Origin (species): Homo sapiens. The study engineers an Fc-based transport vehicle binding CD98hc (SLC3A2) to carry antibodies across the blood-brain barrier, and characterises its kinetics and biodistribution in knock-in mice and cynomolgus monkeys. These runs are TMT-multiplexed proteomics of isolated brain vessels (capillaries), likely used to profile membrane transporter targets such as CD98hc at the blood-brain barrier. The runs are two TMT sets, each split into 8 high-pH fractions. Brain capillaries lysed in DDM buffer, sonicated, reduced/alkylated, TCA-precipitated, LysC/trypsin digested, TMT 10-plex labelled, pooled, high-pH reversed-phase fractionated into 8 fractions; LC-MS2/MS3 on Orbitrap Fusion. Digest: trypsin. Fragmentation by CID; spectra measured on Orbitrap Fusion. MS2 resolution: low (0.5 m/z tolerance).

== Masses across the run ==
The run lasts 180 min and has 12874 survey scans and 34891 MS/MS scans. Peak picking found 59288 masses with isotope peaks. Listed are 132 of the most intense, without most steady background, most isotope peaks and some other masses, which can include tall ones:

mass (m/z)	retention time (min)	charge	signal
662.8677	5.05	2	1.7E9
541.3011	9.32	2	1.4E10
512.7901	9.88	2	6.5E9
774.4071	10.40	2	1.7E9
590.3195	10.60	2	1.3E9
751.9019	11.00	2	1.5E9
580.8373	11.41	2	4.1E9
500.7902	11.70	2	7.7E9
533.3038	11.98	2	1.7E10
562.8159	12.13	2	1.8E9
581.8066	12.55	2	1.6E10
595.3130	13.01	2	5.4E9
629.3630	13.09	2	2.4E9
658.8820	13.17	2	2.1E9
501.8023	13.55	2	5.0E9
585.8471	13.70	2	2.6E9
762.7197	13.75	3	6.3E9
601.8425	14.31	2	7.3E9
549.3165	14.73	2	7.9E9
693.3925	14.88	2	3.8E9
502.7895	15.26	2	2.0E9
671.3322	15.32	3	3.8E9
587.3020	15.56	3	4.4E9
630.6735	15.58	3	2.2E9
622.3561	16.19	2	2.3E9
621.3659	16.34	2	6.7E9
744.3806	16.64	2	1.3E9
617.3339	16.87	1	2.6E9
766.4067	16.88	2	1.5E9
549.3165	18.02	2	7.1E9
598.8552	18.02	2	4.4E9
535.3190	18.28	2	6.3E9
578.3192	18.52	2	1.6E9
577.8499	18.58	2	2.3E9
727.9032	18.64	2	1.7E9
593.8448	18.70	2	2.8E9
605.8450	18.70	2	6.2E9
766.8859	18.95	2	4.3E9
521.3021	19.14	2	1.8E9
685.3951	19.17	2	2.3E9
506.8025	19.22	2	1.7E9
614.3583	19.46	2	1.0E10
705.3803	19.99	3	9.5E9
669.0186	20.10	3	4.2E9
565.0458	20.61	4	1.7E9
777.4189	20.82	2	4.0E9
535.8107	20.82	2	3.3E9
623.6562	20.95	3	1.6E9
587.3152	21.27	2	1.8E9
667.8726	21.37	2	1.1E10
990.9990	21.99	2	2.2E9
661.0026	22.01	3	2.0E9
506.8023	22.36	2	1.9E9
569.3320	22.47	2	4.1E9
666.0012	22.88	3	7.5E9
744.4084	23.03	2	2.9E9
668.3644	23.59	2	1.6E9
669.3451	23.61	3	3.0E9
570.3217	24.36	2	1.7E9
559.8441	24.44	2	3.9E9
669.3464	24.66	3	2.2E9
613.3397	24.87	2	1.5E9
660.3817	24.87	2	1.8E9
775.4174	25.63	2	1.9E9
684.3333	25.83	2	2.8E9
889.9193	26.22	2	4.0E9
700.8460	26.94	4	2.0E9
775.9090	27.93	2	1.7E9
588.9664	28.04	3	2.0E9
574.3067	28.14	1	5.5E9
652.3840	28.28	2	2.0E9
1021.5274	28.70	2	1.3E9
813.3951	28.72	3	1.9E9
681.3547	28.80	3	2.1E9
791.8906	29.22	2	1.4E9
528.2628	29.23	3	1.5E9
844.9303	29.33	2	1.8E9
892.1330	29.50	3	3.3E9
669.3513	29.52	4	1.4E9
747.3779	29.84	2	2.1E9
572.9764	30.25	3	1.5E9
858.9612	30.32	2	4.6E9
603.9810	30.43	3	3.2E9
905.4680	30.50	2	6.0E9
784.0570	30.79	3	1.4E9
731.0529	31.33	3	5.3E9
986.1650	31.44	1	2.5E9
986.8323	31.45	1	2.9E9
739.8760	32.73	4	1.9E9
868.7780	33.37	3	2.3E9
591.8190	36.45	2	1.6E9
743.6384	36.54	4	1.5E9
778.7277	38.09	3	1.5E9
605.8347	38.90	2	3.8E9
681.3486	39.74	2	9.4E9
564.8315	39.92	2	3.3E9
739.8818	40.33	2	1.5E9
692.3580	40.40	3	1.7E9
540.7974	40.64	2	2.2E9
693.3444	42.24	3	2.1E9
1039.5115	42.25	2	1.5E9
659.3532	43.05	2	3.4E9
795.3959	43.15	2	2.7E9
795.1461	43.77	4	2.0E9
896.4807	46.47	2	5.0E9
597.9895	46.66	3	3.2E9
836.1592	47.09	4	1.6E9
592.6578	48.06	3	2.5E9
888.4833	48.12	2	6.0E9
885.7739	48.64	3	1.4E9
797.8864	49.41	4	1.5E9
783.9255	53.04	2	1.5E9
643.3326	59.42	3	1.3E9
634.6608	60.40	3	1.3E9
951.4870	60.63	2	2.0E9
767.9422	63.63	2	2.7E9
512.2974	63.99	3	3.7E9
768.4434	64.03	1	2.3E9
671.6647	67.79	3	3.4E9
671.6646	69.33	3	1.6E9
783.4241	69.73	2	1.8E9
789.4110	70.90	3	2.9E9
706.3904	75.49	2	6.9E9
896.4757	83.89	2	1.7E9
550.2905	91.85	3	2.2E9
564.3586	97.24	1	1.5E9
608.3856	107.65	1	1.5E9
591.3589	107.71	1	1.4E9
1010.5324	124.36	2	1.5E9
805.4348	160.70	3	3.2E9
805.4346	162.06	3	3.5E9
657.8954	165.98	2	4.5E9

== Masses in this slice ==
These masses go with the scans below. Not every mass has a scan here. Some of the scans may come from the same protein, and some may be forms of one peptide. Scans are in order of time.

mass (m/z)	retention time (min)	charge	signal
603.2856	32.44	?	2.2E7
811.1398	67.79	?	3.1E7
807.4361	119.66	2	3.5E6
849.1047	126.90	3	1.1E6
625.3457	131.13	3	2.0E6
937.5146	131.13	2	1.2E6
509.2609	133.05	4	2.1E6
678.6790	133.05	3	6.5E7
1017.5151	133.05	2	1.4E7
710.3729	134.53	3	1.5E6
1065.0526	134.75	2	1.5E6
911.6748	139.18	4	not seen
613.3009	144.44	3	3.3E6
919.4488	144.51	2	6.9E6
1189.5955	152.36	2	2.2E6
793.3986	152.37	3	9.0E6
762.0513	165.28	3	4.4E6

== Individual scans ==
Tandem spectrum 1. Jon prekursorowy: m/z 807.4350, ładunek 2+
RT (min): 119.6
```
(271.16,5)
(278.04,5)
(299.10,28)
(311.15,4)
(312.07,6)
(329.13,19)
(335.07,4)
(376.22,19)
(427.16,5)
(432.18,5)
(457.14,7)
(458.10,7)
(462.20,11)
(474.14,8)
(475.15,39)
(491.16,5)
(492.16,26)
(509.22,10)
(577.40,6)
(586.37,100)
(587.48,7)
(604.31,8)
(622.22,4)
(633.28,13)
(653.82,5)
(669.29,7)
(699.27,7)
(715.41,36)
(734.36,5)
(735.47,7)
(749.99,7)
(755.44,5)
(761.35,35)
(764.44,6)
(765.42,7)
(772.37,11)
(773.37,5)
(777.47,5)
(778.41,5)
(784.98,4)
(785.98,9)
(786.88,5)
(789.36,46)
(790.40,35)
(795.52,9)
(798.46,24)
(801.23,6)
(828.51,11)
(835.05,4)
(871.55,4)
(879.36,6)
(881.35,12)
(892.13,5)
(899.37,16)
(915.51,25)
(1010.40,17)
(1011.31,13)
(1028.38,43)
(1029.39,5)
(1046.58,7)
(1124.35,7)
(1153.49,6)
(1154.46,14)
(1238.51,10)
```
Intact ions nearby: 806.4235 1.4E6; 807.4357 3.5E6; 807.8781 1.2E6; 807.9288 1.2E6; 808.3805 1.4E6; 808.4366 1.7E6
Assigned peaks:
ion	m/z
y1	376.22
y3	586.37
y3 isotope	587.48
y9^2+	669.29
b5	699.27
y4	715.41
p-H2O^2+	798.46
y5	828.51
b7-H2O	881.35
b7	899.37
y6	915.51
b8-H2O	1010.40
b8	1028.38
b8 isotope	1029.39
y7	1046.58
b10	1238.51
Peptide: FEYQMSLEPIK[+229.1629] (0.90)

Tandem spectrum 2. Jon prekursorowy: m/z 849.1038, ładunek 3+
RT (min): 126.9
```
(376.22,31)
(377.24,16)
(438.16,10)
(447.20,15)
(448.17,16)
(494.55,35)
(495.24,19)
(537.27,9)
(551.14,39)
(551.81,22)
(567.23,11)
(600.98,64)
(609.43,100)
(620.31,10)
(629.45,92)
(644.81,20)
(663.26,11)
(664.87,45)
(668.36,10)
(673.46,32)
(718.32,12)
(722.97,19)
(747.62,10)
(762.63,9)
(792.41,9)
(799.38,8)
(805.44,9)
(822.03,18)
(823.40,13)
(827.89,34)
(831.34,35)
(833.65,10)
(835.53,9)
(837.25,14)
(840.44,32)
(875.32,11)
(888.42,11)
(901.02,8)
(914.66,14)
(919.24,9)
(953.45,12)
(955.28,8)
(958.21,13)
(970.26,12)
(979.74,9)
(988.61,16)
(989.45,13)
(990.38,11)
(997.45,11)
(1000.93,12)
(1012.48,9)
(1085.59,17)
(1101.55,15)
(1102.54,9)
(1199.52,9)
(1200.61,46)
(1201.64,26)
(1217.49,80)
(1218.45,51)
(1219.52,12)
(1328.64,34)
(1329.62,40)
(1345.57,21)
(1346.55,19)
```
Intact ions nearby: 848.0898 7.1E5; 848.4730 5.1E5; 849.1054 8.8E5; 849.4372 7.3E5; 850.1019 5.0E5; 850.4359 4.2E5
Assigned peaks:
ion	m/z
y1	376.22
b9^2+	600.98
y8^2+	609.43
b10-H2O^2+	620.31
b10^2+	629.45
y9^2+	644.81
y4	663.26
b11^2+	664.87
y10^2+	673.46
y11^2+	722.97
y5-H2O	792.41
b6	875.32
b7	988.61
y16^2+	1000.93
b18^2+	1085.59
b8	1101.55
b8 isotope	1102.54
y8-H2O	1199.52
b9	1200.61
b9 isotope	1201.64
y8	1217.49
y8 isotope	1218.45
b11	1328.64
y10	1345.57
y10 isotope	1346.55
Peptide: [+229.1629]-DSNTDILLVGAPM[+15.9949]YM[+15.9949]GTEK[+229.1629] (0.99)

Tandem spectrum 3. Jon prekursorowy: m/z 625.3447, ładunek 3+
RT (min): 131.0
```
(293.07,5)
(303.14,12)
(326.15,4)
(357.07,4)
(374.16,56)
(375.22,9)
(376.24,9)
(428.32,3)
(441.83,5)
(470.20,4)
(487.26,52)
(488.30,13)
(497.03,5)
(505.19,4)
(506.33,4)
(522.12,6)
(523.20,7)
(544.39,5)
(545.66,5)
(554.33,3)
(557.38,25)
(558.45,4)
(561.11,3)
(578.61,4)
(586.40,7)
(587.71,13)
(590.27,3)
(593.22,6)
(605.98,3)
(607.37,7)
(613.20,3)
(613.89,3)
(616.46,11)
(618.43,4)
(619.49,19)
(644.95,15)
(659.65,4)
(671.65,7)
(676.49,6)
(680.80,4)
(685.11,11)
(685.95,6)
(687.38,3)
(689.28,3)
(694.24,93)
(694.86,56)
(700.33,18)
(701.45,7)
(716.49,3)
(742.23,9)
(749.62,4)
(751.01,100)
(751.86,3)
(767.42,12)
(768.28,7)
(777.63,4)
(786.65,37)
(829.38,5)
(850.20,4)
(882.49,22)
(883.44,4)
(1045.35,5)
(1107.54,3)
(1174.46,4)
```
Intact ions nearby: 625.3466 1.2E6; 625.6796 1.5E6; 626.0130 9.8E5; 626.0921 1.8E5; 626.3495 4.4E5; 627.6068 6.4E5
Assigned peaks:
ion	m/z
y2	303.14
y3	374.16
y3 isotope	375.22
b2	428.32
y4-NH3	470.20
y4	487.26
y4 isotope	488.30
y9^2+	554.33
b3	557.38
b3 isotope	558.45
y5	586.40
b8^2+	587.71
p-H2O^3+	619.49
b9^2+	644.95
b10^2+	694.24
y6	700.33
y6 isotope	701.45
b11^2+	751.01
b5	767.42
b5 isotope	768.28
b12^2+	786.65
y7	829.38
b6	882.49
b6 isotope	883.44
y9	1107.54
Peptide: [+229.1629]-VVEPLDYENVIAQR (0.99)

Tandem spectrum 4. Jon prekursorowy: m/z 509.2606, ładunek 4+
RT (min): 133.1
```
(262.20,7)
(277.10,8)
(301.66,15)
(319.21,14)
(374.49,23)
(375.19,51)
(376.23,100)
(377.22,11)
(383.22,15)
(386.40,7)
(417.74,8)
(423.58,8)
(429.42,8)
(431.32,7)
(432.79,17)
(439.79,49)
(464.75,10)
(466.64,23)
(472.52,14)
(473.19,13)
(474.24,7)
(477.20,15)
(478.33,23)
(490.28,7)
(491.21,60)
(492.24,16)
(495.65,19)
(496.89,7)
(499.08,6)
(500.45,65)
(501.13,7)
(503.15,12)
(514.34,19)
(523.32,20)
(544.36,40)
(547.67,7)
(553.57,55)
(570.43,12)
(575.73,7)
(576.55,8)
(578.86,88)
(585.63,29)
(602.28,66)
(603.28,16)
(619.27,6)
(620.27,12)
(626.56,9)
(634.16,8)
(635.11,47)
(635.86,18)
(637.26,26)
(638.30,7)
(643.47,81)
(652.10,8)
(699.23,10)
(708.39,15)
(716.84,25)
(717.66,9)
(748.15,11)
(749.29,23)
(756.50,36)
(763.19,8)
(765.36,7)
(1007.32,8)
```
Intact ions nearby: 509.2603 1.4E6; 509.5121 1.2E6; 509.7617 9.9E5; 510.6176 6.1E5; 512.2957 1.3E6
Assigned peaks:
ion	m/z
y2^2+	262.20
y3^2+	319.21
b4^2+	375.19
y1	376.23
y1 isotope	377.22
y4^2+	383.22
y5^2+	432.79
b5^2+	439.79
b2	474.24
y6^2+	514.34
y2	523.32
y7^2+	578.86
b7^2+	585.63
b3	602.28
b3 isotope	603.28
y3-H2O	619.27
b8^2+	635.11
y3	637.26
y3 isotope	638.30
y8^2+	643.47
b9^2+	699.23
y9^2+	716.84
b4	749.29
b10^2+	756.50
y4	765.36
b6	1007.32
Peptide: [+229.1629]-DEQFEEYVQNFK[+229.1629] (0.99)

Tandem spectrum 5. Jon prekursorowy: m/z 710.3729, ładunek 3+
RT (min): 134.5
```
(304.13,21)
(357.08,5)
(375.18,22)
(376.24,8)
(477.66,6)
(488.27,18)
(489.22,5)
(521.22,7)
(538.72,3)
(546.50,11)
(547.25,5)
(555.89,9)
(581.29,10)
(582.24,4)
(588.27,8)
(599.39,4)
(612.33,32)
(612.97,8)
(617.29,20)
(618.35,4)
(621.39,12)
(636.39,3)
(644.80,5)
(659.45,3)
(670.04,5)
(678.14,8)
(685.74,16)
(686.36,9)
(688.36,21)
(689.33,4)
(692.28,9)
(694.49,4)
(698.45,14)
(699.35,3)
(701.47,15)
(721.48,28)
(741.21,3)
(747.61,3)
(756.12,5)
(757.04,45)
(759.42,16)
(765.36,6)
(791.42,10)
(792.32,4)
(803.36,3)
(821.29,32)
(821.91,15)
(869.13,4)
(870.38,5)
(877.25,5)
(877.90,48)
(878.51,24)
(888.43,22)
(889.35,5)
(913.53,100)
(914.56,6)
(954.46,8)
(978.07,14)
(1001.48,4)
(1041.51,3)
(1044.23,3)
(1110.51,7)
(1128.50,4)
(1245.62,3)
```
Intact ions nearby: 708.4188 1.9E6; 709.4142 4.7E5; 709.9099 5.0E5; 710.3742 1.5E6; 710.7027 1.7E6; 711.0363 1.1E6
Assigned peaks:
ion	m/z
y2	304.13
y3-H2O	357.08
y3	375.18
y4	488.27
y4 isotope	489.22
b8-H2O^2+	555.89
b3	581.29
b3 isotope	582.24
y11^2+	588.27
y5-H2O	599.39
b9-H2O^2+	612.33
y5	617.29
y5 isotope	618.35
b9^2+	621.39
y12^2+	670.04
b10^2+	685.74
y6	688.36
y6 isotope	689.33
b11^2+	721.48
b12^2+	757.04
y7	759.42
b5	791.42
b5 isotope	792.32
b13^2+	821.29
y8-H2O	870.38
b14^2+	877.90
y8	888.43
y8 isotope	889.35
b15^2+	913.53
b6	954.46
b16^2+	978.07
y9	1001.48
b7	1041.51
b8-H2O	1110.51
b8	1128.50
Peptide: [+229.1629]-TSYPIYSSIEAAELAER (0.99)

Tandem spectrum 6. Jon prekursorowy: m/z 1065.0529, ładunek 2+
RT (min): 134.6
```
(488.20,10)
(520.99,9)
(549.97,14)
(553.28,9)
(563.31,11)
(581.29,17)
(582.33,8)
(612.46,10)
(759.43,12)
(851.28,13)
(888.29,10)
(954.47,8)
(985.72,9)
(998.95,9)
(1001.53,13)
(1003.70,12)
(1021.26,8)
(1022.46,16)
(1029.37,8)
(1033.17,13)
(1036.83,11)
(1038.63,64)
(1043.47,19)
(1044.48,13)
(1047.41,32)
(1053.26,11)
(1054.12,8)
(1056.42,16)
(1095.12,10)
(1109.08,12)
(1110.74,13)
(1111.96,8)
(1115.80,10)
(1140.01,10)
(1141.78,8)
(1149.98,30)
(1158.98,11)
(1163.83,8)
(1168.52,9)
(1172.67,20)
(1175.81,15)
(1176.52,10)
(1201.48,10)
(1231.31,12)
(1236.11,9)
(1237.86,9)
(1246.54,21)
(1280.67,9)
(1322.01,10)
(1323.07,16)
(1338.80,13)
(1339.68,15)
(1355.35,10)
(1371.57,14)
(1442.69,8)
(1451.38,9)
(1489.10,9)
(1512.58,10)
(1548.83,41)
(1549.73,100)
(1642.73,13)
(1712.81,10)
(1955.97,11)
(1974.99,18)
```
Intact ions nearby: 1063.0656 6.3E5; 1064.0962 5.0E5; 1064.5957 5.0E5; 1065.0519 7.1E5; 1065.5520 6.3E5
The same neutral mass as scan 5, in a different charge state and at about the same time. Recurring here: scan 5's b3, b6, y4, y7, y8 and y9.
Assigned peaks:
ion	m/z
y4	488.20
a3	553.28
b3-H2O	563.31
b3	581.29
b3 isotope	582.33
y7	759.43
y8	888.29
b6	954.47
y9	1001.53
p-H2O^2+	1056.42
b8-H2O	1110.74
y11	1175.81
y12	1338.80
y14	1548.83
Peptide: [+229.1629]-TSYPIYSSIEAAELAER (0.99)

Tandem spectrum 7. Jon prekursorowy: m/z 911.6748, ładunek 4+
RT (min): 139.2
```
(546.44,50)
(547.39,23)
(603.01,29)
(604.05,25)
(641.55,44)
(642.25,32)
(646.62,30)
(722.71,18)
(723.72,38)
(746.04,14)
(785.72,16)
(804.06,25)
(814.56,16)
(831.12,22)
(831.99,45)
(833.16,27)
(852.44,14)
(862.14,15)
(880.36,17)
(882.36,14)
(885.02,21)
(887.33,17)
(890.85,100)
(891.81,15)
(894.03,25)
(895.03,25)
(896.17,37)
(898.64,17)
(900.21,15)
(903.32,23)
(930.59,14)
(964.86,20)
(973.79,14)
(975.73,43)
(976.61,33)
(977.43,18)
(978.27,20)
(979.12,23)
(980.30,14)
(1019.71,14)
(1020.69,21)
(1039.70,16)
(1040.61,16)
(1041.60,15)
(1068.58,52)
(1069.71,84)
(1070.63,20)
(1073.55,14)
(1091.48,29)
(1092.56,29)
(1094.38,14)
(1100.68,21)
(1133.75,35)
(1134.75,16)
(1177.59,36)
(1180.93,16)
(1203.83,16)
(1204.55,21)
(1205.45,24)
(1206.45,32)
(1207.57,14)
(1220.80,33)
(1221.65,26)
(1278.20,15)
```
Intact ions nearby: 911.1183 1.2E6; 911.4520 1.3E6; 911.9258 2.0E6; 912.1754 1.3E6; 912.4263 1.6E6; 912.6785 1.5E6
Assigned peaks:
ion	m/z
y9^2+	641.55
y14^2+	975.73
b6	978.27
y16^2+	1068.58
b7-H2O	1073.55
b7	1091.48
b8	1204.55
Peptide: [+229.1629]-C[+57.0215]EEC[+57.0215]GLLLSSEGEC[+57.0215]QGC[+57.0215]YPLDGHILC[+57.0215]K[+229.1629] isolated at M+1 (0.70)

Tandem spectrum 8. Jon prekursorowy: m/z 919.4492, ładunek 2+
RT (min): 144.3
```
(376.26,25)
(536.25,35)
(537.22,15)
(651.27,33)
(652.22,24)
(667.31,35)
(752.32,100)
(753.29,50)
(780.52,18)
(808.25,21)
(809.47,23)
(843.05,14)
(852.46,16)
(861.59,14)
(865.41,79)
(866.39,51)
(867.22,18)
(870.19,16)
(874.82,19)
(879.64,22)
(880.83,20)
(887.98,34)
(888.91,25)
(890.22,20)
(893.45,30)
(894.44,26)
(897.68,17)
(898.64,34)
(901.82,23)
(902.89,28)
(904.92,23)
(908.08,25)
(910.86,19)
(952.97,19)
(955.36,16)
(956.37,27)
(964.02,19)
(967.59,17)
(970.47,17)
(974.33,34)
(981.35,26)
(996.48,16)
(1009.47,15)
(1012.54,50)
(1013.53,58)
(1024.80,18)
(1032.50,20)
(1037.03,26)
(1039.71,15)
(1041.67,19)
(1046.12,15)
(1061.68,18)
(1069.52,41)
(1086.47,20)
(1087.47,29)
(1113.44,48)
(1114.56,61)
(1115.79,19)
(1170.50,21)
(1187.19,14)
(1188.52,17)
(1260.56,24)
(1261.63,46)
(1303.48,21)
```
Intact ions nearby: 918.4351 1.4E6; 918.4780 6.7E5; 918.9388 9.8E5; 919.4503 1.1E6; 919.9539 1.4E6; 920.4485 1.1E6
Assigned peaks:
ion	m/z
y1	376.26
y2	536.25
y2 isotope	537.22
y3	651.27
y4	752.32
y4 isotope	753.29
b7-H2O	808.25
y5	865.41
y5 isotope	866.39
b8-H2O	955.36
y6	1012.54
b9	1086.47
y7	1113.44
y8	1260.56
Peptide: IGDEYFTFITDC[+57.0215]K[+229.1629] (0.99)

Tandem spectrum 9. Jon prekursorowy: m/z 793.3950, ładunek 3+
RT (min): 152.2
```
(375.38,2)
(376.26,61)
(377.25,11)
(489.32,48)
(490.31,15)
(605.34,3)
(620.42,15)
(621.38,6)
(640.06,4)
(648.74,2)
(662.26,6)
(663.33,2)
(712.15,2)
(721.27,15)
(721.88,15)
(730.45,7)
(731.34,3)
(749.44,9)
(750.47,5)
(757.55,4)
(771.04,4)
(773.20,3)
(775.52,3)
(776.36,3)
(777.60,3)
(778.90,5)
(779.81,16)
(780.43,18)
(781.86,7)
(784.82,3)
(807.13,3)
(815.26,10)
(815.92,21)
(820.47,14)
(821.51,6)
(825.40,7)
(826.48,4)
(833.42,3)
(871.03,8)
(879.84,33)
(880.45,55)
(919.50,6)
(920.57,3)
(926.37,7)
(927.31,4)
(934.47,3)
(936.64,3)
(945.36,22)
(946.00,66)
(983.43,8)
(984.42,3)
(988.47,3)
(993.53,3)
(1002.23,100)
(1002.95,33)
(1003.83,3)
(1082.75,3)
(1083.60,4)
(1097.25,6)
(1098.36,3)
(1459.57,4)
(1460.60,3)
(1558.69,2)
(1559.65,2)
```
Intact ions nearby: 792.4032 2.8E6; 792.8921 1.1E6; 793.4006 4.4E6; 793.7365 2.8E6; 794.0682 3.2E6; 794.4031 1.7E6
Assigned peaks:
ion	m/z
y4^2+	375.38
y1	376.26
y1 isotope	377.25
y2	489.32
y2 isotope	490.31
b9^2+	605.34
y3	620.42
y3 isotope	621.38
b10^2+	648.74
b4	662.26
b4 isotope	663.33
b11-H2O^2+	721.27
b11^2+	730.45
y4	749.44
y4 isotope	750.47
b12^2+	779.81
b13^2+	815.26
y5	820.47
y5 isotope	821.51
b5	825.40
b5 isotope	826.48
b14-H2O^2+	871.03
b14^2+	879.84
y6	919.50
y6 isotope	920.57
b6	926.37
b6 isotope	927.31
b15^2+	945.36
b7	983.43
b7 isotope	984.42
b16^2+	1002.23
y7	1082.75
b11	1459.57
b11 isotope	1460.60
b12	1558.69
b12 isotope	1559.65
Peptide: [+229.1629]-DSTEYTGPESYVAEMIK[+229.1629] (0.90)

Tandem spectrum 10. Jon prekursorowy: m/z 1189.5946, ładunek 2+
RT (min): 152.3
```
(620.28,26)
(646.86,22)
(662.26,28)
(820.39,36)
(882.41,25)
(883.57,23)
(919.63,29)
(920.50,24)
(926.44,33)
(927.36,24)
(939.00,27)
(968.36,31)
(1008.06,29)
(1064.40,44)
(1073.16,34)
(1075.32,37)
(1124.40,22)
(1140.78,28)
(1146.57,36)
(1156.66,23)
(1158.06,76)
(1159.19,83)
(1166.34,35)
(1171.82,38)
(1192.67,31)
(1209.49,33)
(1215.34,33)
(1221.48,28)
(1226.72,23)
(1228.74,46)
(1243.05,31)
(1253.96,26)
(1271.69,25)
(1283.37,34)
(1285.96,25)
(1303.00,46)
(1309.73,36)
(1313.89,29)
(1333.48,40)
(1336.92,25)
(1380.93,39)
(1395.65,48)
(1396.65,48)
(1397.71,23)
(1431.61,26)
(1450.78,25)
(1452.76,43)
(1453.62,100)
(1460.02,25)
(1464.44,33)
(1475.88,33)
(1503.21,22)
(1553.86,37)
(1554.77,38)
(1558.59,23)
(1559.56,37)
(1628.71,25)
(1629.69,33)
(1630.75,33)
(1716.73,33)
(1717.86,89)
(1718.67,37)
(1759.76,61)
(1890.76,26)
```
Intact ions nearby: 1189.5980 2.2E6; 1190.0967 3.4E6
Same neutral mass as scan 9, at another charge and at about the same time. The peaks in common include that scan's b4, b6, b12, y3, y5 and y6.
Assigned peaks:
ion	m/z
y3	620.28
b4	662.26
y5	820.39
y6	919.63
b6	926.44
b6 isotope	927.36
b9	1209.49
y10	1395.65
y10 isotope	1396.65
a11	1431.61
y11	1452.76
y12	1553.86
y12 isotope	1554.77
b12	1558.59
b13	1629.69
b13 isotope	1630.75
y13	1716.73
Peptide: [+229.1629]-DSTEYTGPESYVAEMIK[+229.1629] (0.99)

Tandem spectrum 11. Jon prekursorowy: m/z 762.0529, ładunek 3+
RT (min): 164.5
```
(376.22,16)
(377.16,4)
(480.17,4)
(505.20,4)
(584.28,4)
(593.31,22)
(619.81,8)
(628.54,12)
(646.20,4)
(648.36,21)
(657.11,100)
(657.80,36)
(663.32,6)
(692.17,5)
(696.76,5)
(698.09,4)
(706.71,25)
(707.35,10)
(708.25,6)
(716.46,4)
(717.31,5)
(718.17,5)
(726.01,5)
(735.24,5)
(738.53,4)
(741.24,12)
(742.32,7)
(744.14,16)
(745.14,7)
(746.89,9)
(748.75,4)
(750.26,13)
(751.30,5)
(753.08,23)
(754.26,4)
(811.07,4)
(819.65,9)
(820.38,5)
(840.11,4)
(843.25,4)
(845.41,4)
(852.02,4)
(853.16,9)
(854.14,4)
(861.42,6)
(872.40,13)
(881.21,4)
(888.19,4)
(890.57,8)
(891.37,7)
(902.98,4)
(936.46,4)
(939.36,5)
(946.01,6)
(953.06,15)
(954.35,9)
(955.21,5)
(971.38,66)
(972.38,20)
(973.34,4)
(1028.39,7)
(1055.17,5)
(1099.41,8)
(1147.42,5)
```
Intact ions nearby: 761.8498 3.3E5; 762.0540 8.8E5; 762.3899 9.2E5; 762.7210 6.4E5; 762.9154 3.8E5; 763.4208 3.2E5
Assigned peaks:
ion	m/z
y1	376.22
y1 isotope	377.16
y2	505.20
y8^2+	593.31
y9-H2O^2+	619.81
y9^2+	628.54
b6	646.20
y10-H2O^2+	648.36
y10^2+	657.11
y4	663.32
y11^2+	706.71
b7-H2O	741.24
y13^2+	819.65
b8	872.40
y6-H2O	939.36
b9	971.38
b9 isotope	972.38
b10	1028.39
b11	1099.41
Peptide: DSNTDILLVGAPMYMGTEK[+229.1629] (0.90)

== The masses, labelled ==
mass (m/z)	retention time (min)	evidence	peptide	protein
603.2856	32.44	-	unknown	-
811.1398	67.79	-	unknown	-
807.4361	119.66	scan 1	FEYQMSLEPIK[+229.1629]	ITGA1
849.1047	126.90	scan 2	[+229.1629]-DSNTDILLVGAPM[+15.9949]YM[+15.9949]GTEK[+229.1629]	ITGA1
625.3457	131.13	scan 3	[+229.1629]-VVEPLDYENVIAQR	DOCK11
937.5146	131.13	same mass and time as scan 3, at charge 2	[+229.1629]-VVEPLDYENVIAQR	DOCK11
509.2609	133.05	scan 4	[+229.1629]-DEQFEEYVQNFK[+229.1629]	AMPH
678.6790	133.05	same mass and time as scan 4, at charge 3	[+229.1629]-DEQFEEYVQNFK[+229.1629]	AMPH
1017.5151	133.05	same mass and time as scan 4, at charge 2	[+229.1629]-DEQFEEYVQNFK[+229.1629]	AMPH
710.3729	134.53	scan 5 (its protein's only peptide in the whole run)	[+229.1629]-TSYPIYSSIEAAELAER	EVA1C (rests on one peptide)
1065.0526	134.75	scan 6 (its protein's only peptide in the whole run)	[+229.1629]-TSYPIYSSIEAAELAER	EVA1C (rests on one peptide)
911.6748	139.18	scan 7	[+229.1629]-C[+57.0215]EEC[+57.0215]GLLLSSEGEC[+57.0215]QGC[+57.0215]YPLDGHILC[+57.0215]K[+229.1629] isolated at M+1 (uncertain)	TRIP6, if the peptide is right
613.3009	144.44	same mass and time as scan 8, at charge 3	IGDEYFTFITDC[+57.0215]K[+229.1629]	CCT3
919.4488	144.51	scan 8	IGDEYFTFITDC[+57.0215]K[+229.1629]	CCT3
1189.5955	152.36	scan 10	[+229.1629]-DSTEYTGPESYVAEMIK[+229.1629]	ITPR1
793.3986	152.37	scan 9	[+229.1629]-DSTEYTGPESYVAEMIK[+229.1629]	ITPR1
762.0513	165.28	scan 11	DSNTDILLVGAPMYMGTEK[+229.1629]	ITGA1

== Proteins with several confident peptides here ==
- Scans 1, 2 and 11: 2 peptides of Integrin alpha-1 (ITGA1, P56199). These scans cover residues 502-520 and 536-546 of its 1179 residues.